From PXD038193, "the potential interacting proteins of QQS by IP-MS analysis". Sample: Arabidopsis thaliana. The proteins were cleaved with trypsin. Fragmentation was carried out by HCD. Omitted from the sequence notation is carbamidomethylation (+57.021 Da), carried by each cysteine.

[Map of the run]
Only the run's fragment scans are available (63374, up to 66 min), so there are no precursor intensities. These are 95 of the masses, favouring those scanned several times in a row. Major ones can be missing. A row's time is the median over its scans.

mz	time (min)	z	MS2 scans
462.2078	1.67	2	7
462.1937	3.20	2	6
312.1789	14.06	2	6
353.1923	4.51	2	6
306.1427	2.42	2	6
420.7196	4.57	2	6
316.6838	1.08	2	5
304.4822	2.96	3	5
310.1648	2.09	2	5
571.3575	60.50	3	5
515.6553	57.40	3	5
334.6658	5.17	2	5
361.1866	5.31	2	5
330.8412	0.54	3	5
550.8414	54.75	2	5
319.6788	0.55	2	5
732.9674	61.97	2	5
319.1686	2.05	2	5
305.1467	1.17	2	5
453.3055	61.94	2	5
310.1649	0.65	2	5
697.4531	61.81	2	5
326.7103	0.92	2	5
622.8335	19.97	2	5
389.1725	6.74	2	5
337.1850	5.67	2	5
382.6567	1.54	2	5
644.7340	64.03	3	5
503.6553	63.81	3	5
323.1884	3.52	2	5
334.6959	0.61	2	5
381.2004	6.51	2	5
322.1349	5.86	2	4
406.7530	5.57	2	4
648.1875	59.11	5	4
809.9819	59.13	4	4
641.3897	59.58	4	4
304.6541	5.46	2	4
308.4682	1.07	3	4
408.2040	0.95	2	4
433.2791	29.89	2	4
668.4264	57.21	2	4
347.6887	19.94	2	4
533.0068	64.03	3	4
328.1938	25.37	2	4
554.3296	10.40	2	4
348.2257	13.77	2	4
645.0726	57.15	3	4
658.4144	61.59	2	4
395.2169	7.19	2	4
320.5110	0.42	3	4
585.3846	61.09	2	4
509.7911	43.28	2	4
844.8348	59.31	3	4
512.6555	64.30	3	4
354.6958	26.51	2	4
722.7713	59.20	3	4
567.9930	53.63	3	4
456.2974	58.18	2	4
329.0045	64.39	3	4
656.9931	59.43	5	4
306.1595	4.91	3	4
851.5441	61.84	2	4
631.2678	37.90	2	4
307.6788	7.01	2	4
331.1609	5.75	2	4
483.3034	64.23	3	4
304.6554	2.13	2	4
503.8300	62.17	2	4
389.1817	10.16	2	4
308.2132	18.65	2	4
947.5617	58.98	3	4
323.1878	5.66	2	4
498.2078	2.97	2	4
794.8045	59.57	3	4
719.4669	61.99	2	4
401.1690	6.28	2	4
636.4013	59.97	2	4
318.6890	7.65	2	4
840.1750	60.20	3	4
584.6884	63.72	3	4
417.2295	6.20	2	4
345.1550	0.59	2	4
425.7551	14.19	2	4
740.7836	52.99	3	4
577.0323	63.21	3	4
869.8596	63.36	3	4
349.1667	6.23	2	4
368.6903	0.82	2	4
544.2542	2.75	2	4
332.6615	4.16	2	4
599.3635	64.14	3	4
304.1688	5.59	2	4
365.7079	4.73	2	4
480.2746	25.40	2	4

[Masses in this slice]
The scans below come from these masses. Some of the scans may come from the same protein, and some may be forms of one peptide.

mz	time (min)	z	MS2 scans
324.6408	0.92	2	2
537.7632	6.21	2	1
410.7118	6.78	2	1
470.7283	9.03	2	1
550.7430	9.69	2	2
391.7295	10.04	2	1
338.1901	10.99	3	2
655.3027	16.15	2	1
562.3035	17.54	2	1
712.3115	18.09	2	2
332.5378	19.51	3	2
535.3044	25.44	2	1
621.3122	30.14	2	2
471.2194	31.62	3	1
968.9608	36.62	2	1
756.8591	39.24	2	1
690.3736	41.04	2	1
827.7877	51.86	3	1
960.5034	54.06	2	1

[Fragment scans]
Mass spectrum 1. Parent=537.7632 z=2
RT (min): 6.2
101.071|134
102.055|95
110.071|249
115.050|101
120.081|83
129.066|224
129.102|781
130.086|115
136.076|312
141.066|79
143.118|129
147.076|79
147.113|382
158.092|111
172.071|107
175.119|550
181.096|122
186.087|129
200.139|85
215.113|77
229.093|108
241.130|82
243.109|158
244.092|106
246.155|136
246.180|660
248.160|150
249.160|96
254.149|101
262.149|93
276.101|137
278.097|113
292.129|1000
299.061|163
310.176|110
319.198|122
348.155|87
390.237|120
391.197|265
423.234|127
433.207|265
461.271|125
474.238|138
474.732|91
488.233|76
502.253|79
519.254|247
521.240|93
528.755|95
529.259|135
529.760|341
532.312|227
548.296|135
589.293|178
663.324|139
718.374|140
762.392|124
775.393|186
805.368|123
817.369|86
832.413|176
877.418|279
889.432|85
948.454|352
Candidates:
#1 AGNGDQRGATK, probability 0.90
Source protein: Cold shock protein 1 (CSP1, O65639)
Matched peaks: 101.071 [a2]; 129.066 [b2]; 129.102 [y1-H2O]; 130.086 [y1-NH3]; 147.113 [y1]; 215.113 [a3]; 243.109 [b3]; 248.160 [y2]; 319.198 [y3]; 502.253 [y10 2+]; 528.755 [parent-H2O 2+]; 529.259 [parent-NH3 2+]; 532.312 [y5]; 775.393 [y7]; 832.413 [y8]

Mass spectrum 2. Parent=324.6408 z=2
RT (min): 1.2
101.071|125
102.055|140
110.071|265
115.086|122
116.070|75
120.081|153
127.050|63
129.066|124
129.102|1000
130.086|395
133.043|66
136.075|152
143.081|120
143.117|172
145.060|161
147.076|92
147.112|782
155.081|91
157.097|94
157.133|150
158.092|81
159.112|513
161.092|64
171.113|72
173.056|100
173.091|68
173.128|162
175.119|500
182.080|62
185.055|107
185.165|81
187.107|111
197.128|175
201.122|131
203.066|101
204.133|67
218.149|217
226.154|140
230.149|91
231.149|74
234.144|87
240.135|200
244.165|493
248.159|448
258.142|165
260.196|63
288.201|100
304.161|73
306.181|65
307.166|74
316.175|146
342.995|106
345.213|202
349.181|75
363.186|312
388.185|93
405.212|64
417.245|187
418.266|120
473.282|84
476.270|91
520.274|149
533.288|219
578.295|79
Candidates: unidentified

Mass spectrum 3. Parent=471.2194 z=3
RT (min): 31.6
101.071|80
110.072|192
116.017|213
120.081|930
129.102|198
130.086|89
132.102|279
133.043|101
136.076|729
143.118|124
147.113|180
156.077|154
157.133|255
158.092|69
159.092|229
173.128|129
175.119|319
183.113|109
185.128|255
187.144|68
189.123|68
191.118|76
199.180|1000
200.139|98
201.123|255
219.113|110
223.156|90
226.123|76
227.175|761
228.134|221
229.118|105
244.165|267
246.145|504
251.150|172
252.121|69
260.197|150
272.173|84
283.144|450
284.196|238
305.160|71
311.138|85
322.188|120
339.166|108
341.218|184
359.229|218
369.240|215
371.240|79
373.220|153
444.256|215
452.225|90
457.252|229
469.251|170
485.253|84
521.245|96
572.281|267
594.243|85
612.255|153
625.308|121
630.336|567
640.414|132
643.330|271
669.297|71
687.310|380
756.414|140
Candidates:
#1 HINSCIDSYFR, probability 0.99
Source protein: Acetyl-coenzyme A carboxylase carboxyl transferase subunit beta, chloroplastic (accD, P56765)
Matched peaks: 110.072 [imm. H]; 120.081 [imm. F]; 133.043 [imm. C(cam)]; 136.076 [imm. Y]; 158.092 [y1-NH3]; 175.119 [y1]; 223.156 [a2]; 251.150 [b2]; 305.160 [y2-NH3]; 322.188 [y2]; 452.225 [b4]; 485.253 [y3]; 572.281 [y4]; 594.243 [b5-H2O]; 612.255 [b5]; 669.297 [y5-H2O]; 687.310 [y5]

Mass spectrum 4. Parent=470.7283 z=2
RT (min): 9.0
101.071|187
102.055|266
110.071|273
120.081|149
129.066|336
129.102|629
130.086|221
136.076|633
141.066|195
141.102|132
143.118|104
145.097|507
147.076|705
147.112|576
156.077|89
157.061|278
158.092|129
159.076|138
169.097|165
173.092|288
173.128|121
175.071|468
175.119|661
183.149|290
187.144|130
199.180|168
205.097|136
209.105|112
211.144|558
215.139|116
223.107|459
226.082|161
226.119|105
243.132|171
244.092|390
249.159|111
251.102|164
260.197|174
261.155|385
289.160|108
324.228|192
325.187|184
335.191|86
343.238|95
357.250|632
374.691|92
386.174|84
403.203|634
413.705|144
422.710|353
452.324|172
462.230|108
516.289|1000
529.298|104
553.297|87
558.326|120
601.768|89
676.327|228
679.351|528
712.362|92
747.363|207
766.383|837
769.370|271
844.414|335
Candidates:
#1 SSSYLNNR, probability 0.99
Source protein: Acetyl-coenzyme A carboxylase carboxyl transferase subunit beta, chloroplastic (accD, P56765)
Matched peaks: 136.076 [imm. Y]; 147.076 [a2]; 157.061 [b2-H2O]; 158.092 [y1-NH3]; 175.071 [b2]; 175.119 [y1]; 244.092 [b3-H2O]; 289.160 [y2]; 374.691 [y6-H2O 2+]; 386.174 [y3-NH3]; 403.203 [y3]; 516.289 [y4]; 679.351 [y5]; 766.383 [y6]

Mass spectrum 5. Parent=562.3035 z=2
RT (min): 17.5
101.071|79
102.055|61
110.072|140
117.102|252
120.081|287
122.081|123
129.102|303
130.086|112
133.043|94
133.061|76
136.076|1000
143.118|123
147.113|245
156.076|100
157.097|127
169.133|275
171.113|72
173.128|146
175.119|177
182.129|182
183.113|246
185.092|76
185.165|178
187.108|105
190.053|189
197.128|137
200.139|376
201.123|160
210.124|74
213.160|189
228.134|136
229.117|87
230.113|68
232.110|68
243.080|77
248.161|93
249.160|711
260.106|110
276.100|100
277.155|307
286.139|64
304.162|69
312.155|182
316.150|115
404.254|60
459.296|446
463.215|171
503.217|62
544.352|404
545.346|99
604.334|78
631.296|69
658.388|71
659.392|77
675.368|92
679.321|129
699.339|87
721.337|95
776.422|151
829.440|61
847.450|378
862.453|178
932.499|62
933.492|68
Candidates:
#1 YLATAAEASVK, probability 0.99
Source protein: non-specific serine/threonine protein kinase (AT9943_LOCUS9667, A0A7G2EHJ6)
Matched peaks: 102.055 [imm. E]; 129.102 [y1-H2O]; 130.086 [y1-NH3]; 136.076 [imm. Y]; 147.113 [y1]; 249.160 [a2]; 277.155 [b2]; 404.254 [y4]; 604.334 [y6]; 675.368 [y7]; 776.422 [y8]; 829.440 [y9-H2O]; 847.450 [y9]

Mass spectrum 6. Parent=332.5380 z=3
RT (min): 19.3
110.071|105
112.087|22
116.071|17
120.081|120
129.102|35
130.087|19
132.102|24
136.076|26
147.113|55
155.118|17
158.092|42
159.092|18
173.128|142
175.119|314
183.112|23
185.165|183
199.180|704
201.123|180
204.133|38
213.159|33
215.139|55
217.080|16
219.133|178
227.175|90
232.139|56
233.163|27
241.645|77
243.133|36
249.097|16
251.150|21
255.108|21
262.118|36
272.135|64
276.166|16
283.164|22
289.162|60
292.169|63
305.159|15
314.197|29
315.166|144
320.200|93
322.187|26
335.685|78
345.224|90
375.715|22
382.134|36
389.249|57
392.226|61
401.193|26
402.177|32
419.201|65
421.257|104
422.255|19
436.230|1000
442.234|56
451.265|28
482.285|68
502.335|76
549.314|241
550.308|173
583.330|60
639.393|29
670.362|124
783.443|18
Candidates:
#1 VILSTHLGR, probability 0.90
Source protein: Phosphoglycerate kinase 1, chloroplastic (PGK1, Q9LD57) (or a close relative)
Matched peaks: 110.071 [imm. H]; 112.087 [imm. R-NH3]; 158.092 [y1-NH3]; 175.119 [y1]; 185.165 [a2]; 213.159 [b2]; 232.139 [y2]; 241.645 [y4 2+]; 283.164 [y5-H2O 2+]; 292.169 [y5 2+]; 335.685 [y6 2+]; 345.224 [y3]; 392.226 [y7 2+]; 482.285 [y4]; 583.330 [y5]; 670.362 [y6]; 783.443 [y7]

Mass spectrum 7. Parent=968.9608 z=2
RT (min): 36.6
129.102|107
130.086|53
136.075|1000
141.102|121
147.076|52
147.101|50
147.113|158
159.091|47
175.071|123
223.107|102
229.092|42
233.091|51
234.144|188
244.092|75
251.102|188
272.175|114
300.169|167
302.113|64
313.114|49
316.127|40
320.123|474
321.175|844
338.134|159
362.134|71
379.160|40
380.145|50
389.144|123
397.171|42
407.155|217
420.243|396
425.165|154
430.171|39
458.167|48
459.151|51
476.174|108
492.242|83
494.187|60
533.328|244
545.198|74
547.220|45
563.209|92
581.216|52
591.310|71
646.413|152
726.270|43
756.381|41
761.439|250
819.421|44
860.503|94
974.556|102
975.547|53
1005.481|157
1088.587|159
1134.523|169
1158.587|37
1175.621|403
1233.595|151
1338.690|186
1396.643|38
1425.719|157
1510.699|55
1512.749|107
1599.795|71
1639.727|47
Candidates:
#1 SSYSSSYSNNVDLLVSSK, probability 0.99
Source protein: Acetyl-coenzyme A carboxylase carboxyl transferase subunit beta, chloroplastic (accD, P56765)
Matched peaks: 129.102 [y1-H2O]; 130.086 [y1-NH3]; 136.075 [imm. Y]; 147.076 [a2]; 147.113 [y1]; 175.071 [b2]; 223.107 [internal SY-CO]; 229.092 [internal NN]; 233.091 [internal SY-H2O]; 234.144 [y2]; 251.102 [internal SY]; 316.127 [internal SNN]; 320.123 [b3-H2O]; 321.175 [y3]; 338.134 [b3]; 397.171 [a4]; 407.155 [b4-H2O]; 420.243 [y4]; 425.165 [b4]; 494.187 [b5-H2O]; 533.328 [y5]; 581.216 [b6-H2O]; 646.413 [y6]; 761.439 [y7]; 860.503 [y8]; 974.556 [y9]; 1088.587 [y10]; 1158.587 [y11-NH3]; 1175.621 [y11]; 1338.690 [y12]; 1425.719 [y13]; 1512.749 [y14]; 1599.795 [y15]

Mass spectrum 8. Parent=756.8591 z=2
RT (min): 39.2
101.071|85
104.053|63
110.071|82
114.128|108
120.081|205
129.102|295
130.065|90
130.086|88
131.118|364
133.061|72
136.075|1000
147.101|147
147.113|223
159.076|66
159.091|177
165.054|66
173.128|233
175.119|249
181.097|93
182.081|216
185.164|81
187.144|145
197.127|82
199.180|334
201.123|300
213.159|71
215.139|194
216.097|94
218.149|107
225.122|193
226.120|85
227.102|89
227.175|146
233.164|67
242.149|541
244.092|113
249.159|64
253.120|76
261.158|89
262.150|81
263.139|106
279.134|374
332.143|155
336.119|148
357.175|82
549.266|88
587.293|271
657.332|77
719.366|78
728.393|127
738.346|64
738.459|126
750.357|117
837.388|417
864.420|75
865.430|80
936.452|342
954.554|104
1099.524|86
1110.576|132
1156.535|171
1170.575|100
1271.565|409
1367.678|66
Candidates:
#1 LQDGYVSYPWER, probability 0.99
Source protein: Uncharacterized protein AT4g12070 (F16J13.140, Q9SZ72)
Matched peaks: 101.071 [imm. Q]; 136.075 [imm. Y]; 159.091 [imm. W]; 175.119 [y1]; 225.122 [b2-NH3]; 242.149 [b2]; 336.119 [internal DGY]; 357.175 [b3]; 587.293 [y4]; 750.357 [y5]; 837.388 [y6]; 936.452 [y7]; 1099.524 [y8]; 1156.535 [y9]; 1271.565 [y10]

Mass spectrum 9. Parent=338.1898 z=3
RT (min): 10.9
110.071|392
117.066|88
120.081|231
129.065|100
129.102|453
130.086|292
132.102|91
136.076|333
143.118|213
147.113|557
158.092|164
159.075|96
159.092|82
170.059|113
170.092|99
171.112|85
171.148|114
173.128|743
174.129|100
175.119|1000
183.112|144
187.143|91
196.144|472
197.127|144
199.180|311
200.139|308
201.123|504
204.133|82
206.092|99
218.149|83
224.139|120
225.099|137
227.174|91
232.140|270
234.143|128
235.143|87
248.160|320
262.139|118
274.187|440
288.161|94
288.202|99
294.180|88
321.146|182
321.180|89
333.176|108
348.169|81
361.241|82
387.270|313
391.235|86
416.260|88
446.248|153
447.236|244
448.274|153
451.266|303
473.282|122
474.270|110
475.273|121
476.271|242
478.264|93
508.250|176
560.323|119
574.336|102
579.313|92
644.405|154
Candidates:
#1 GSSHGSLLVR, probability 0.99
Source protein: Serine/arginine-rich SC35-like splicing factor SCL30 (SCL30, Q8L3X8)
Matched peaks: 110.071 [imm. H]; 117.066 [a2]; 158.092 [y1-NH3]; 175.119 [y1]; 274.187 [y2]; 387.270 [y3]; 391.235 [y7 2+]; 478.264 [y9 2+]; 644.405 [y6]

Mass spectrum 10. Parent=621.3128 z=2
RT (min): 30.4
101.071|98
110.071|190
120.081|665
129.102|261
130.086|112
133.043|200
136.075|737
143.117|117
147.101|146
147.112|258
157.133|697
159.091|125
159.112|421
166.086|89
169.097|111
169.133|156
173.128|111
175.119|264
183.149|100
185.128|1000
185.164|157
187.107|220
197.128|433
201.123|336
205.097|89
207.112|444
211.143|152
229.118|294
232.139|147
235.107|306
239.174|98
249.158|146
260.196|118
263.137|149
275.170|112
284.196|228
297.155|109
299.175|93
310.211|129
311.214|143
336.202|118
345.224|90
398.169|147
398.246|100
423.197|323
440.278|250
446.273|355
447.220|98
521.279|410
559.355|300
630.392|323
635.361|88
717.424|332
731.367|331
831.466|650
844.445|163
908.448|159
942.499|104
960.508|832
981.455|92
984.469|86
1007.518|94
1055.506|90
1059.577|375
Candidates:
#1 SVFGGSDFVQAK, probability 0.90
Source protein: Transcription factor bHLH3 (BHLH3, O23487)
Matched peaks: 101.071 [imm. Q]; 120.081 [imm. F]; 129.102 [y1-H2O]; 130.086 [y1-NH3]; 147.112 [y1]; 159.112 [a2]; 169.097 [b2-H2O]; 187.107 [b2]; 201.123 [y2-NH3]; 908.448 [y9]; 1055.506 [y10]

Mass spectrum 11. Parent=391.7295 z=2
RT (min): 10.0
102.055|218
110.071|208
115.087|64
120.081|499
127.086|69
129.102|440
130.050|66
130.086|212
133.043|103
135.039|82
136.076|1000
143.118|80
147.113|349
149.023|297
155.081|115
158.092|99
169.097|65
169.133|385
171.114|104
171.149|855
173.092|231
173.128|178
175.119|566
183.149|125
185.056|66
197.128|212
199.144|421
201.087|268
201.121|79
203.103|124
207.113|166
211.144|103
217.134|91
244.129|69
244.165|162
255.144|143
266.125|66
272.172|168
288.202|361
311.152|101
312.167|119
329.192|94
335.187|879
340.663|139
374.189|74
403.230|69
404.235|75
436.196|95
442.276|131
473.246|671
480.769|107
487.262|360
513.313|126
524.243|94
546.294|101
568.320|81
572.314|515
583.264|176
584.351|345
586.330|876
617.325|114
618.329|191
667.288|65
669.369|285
Candidates:
#1 LPVSNPR, probability 0.95
Source protein: Protein ABCI7, chloroplastic (ABCI7, Q9LQK7)
Matched peaks: 158.092 [y1-NH3]; 175.119 [y1]; 183.149 [a2]; 211.144 [b2]; 255.144 [y2-NH3]; 272.172 [y2]; 335.187 [y6 2+]; 473.246 [y4]; 572.314 [y5]; 669.369 [y6]

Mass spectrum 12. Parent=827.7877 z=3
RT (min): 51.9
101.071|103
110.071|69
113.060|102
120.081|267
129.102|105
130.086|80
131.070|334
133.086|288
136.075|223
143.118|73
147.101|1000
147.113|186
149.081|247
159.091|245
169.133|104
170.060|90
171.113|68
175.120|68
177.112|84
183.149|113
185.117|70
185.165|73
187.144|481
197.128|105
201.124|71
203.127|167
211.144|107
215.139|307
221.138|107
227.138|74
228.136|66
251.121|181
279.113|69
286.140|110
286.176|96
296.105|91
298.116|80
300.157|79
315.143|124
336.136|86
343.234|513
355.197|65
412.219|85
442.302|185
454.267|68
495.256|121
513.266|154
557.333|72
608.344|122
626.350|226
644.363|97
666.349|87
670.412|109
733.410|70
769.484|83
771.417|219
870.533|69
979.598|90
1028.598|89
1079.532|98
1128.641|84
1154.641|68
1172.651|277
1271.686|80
Candidates:
#1 TIASGTIPDPGSLVGSGTTVLDVPVK, probability 0.90
Source protein: Desiccation-related protein At2g46140 (At2g46140, O82355)
Matched peaks: 129.102 [y1-H2O]; 130.086 [y1-NH3]; 147.113 [y1]; 187.144 [a2]; 197.128 [b2-H2O]; 215.139 [b2]; 286.176 [b3]; 343.234 [y3]; 355.197 [b4-H2O]; 412.219 [b5-H2O]; 442.302 [y4]; 454.267 [internal PGSLV]; 513.266 [b6-H2O]; 557.333 [y5]; 626.350 [b7-H2O]; 644.363 [b7]; 670.412 [y6]; 769.484 [y7]; 870.533 [y8]; 1028.598 [y10]; 1079.532 [b12-H2O]; 1154.641 [y12-H2O]; 1172.651 [y12]

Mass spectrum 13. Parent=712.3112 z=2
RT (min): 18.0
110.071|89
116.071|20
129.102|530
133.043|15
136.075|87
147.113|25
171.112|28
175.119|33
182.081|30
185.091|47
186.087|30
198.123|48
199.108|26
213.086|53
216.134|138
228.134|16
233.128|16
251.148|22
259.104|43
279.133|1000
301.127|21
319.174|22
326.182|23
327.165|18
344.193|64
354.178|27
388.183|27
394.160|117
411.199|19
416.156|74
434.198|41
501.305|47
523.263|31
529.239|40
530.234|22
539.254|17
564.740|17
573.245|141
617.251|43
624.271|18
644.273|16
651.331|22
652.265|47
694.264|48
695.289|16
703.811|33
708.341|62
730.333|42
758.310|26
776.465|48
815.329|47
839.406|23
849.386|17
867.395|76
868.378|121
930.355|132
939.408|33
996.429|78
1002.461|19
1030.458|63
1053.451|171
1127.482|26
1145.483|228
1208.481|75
Candidates:
#1 SKGDNDLHYDPY, probability 0.99
Source protein: Acetyl-coenzyme A carboxylase carboxyl transferase subunit beta, chloroplastic (accD, P56765)
Matched peaks: 110.071 [imm. H]; 136.075 [imm. Y]; 182.081 [y1]; 185.091 [internal DP-CO]; 198.123 [b2-H2O]; 199.108 [b2-NH3]; 213.086 [internal DP]; 216.134 [b2]; 251.148 [internal LH]; 279.133 [y2]; 301.127 [internal HY]; 388.183 [b4]; 394.160 [y3]; 416.156 [internal HYD]; 434.198 [b8 2+]; 529.239 [internal DLHY]; 573.245 [b10 2+]; 617.251 [b6]; 730.333 [b7]; 849.386 [b8-H2O]; 867.395 [b8]; 1002.461 [a9]; 1030.458 [b9]; 1127.482 [b10-H2O]; 1145.483 [b10]; 1208.481 [y10]

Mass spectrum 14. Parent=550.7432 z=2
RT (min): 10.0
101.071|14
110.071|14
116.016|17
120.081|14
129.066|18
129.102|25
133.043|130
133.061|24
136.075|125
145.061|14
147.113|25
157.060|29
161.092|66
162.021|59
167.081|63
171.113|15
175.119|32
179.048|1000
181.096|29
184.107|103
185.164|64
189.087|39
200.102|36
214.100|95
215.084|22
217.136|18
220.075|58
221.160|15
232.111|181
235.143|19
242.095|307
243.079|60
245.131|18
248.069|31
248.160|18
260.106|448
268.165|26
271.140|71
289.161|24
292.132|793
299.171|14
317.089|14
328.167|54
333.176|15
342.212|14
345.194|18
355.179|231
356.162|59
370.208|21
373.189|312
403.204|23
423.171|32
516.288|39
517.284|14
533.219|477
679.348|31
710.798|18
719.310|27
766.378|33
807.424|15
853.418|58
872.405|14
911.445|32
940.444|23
Compared with scan 4, the neutral mass is about 160.03 Da heavier. The peaks in common include scan 4's y1, y2, y3, y4, y5 and y6.
Candidates:
#1 CSSSYLNNR, probability 0.90
Source protein: Acetyl-coenzyme A carboxylase carboxyl transferase subunit beta, chloroplastic (accD, P56765)
Matched peaks: 133.043 [a1]; 136.075 [imm. Y]; 175.119 [y1]; 220.075 [a2]; 248.069 [b2]; 289.161 [y2]; 317.089 [b3-H2O]; 403.204 [y3]; 516.288 [y4]; 679.348 [y5]; 766.378 [y6]; 853.418 [y7]; 940.444 [y8]

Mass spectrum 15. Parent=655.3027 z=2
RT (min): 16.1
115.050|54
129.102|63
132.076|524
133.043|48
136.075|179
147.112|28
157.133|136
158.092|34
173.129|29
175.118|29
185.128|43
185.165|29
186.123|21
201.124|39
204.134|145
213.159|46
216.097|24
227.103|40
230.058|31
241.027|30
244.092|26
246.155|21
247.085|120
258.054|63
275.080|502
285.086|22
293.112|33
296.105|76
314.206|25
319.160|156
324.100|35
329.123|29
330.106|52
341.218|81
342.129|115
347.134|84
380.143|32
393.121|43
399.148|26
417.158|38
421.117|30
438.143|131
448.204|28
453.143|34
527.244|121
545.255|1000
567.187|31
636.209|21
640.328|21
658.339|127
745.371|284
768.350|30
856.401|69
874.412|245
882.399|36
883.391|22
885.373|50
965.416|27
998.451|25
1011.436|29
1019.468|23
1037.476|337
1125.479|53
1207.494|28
Candidates:
#1 AINENTEESFR, probability 0.90
Source protein: 2-oxoglutarate and iron-dependent oxygenase domain-containing protein CP2 (CP2, P0DO23)
Matched peaks: 157.133 [a2]; 158.092 [y1-NH3]; 175.118 [y1]; 185.128 [b2]; 768.350 [y6]; 882.399 [y7]; 1011.436 [y8]; 1125.479 [y9]
Likely interfering peptide: NCYESLPEDGK, charge 2, m/z 656.28; its peaks: 147.112 [y1]; 204.134 [y2]; 275.080 [b2]; 319.160 [y3]; 438.143 [b3]; 448.204 [y4]; 545.255 [y5]; 567.187 [b4]; 658.339 [y6]; 745.371 [y7]; 874.412 [y8]; 1037.476 [y9]

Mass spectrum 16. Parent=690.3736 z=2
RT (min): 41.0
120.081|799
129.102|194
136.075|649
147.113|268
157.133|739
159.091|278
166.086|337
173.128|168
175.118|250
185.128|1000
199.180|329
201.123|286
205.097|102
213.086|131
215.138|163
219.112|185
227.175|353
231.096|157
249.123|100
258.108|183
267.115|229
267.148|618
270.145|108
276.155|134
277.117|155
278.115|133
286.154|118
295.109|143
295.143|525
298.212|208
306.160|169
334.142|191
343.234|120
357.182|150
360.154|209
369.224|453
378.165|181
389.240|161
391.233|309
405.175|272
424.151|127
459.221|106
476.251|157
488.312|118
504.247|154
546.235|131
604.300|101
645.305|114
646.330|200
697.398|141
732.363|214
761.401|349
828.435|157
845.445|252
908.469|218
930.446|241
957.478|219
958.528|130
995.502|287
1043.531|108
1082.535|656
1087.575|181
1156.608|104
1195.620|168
Candidates:
#1 ALISSFGSEVIEK, probability 0.99
Source protein: Protein ABCI7, chloroplastic (ABCI7, Q9LQK7)
Matched peaks: 120.081 [imm. F]; 129.102 [y1-H2O]; 147.113 [y1]; 157.133 [a2]; 185.128 [b2]; 276.155 [y2]; 298.212 [b3]; 389.240 [y3]; 488.312 [y4]; 761.401 [y7]; 908.469 [y8]; 995.502 [y9]; 1082.535 [y10]; 1195.620 [y11]

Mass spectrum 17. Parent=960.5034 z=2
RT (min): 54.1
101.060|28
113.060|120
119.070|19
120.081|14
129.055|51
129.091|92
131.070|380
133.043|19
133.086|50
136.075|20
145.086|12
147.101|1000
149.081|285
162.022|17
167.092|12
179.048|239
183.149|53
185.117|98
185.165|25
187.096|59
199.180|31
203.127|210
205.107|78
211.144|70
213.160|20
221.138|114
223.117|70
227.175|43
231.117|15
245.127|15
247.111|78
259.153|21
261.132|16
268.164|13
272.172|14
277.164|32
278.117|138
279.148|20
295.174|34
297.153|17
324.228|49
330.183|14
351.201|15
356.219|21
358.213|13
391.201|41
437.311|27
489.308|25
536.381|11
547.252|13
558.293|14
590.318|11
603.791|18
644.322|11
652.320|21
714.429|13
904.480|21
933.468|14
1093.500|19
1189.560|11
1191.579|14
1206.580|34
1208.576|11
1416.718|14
Candidates:
#1 LIEYATNQCLPLILVC, probability 0.99
Source protein: Acetyl-coenzyme A carboxylase carboxyl transferase subunit beta, chloroplastic (accD, P56765)
Matched peaks: 133.043 [imm. C(cam)]; 136.075 [imm. Y]; 179.048 [y1]; 199.180 [a2]; 227.175 [b2]; 278.117 [y2]; 356.219 [b3]; 391.201 [y3]; 590.318 [b5]; 714.429 [y6]; 933.468 [b8]; 1093.500 [b9]; 1189.560 [b10-NH3]; 1206.580 [b10]; 1416.718 [b12]

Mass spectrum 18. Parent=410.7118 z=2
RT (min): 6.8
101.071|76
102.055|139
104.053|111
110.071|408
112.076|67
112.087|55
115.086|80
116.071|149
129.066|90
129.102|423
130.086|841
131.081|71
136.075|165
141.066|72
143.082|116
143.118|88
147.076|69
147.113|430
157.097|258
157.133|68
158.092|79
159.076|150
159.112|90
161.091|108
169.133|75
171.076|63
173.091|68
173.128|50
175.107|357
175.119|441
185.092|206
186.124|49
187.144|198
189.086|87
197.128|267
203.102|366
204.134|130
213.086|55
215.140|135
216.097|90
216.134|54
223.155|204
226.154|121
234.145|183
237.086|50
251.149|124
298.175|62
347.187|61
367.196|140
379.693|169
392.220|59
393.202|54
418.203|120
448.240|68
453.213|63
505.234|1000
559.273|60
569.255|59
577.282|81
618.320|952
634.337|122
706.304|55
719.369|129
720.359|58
Candidates:
#1 TTISQDR, probability 0.98
Source protein: Acetyl-coenzyme A carboxylase carboxyl transferase subunit beta, chloroplastic (accD, P56765)
Matched peaks: 101.071 [imm. Q]; 112.087 [imm. R-NH3]; 158.092 [y1-NH3]; 175.107 [a2]; 175.119 [y1]; 185.092 [b2-H2O]; 203.102 [b2]; 298.175 [b3-H2O]; 418.203 [y3]; 505.234 [y4]; 618.320 [y5]; 719.369 [y6]

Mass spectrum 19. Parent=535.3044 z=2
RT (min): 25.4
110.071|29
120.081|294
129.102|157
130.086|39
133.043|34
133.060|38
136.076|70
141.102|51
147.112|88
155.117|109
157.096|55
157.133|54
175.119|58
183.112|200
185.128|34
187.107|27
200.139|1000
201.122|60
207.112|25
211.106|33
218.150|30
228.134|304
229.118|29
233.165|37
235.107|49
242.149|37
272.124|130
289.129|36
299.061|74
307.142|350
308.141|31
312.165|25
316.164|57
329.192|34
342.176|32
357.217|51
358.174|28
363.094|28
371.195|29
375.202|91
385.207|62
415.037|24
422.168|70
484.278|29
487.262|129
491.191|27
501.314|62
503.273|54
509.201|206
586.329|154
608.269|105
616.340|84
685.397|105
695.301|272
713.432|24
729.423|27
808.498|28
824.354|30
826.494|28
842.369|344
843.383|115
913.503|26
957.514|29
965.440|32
Candidates:
#1 GVDIVVGTPGR, probability 0.99
Source protein: DEAD-box ATP-dependent RNA helicase 7 (RH7, Q39189)
Matched peaks: 129.102 [a2]; 157.096 [b2]; 175.119 [y1]; 272.124 [b3]; 312.165 [y3-NH3]; 329.192 [y3]; 385.207 [b4]; 484.278 [b5]; 487.262 [y5]; 586.329 [y6]; 685.397 [y7]; 913.503 [y9]
Likely interfering peptide: NLFSVSDCK, charge 2, m/z 535.25; its peaks: 147.112 [y1]; 228.134 [b2]; 307.142 [y2]; 375.202 [b3]; 422.168 [y3]; 509.201 [y4]; 608.269 [y5]; 695.301 [y6]; 842.369 [y7]

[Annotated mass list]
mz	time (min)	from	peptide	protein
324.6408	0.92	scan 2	unlabelled	-
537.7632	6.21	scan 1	AGNGDQRGATK	CSP1
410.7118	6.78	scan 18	TTISQDR	accD
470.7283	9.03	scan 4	SSSYLNNR	accD
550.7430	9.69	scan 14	CSSSYLNNR	accD
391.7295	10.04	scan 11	LPVSNPR	ABCI7
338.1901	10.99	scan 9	GSSHGSLLVR	SCL30
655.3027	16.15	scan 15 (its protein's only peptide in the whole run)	AINENTEESFR	CP2 (rests on one peptide)
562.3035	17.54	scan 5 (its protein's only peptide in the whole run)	YLATAAEASVK	non-specific serine/threonine protein kinase (A0A7G2EHJ6) (rests on one peptide)
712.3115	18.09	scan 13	SKGDNDLHYDPY	accD
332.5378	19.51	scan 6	VILSTHLGR	PGK1 (or a close relative)
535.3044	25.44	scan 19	GVDIVVGTPGR	RH7
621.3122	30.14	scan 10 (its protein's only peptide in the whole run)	SVFGGSDFVQAK	BHLH3 (rests on one peptide)
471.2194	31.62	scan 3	HINSCIDSYFR	accD
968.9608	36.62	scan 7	SSYSSSYSNNVDLLVSSK	accD
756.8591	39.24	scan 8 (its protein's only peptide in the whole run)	LQDGYVSYPWER	F16J13.140 (rests on one peptide)
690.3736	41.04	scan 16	ALISSFGSEVIEK	ABCI7
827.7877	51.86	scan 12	TIASGTIPDPGSLVGSGTTVLDVPVK	At2g46140
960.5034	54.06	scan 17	LIEYATNQCLPLILVC	accD

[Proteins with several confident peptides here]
- Scans 3, 4, 7, 13, 14, 17 and 18: 7 peptides of Acetyl-coenzyme A carboxylase carboxyl transferase subunit beta, chloroplastic (accD, P56765). These scans cover residues 34-40, 56-73, 122-142, 153-163 and 347-362 of its 488 residues.
- Scans 11 and 16: 2 peptides of Protein ABCI7, chloroplastic (ABCI7, Q9LQK7). These scans cover residues 221-227 and 445-457 of its 475 residues.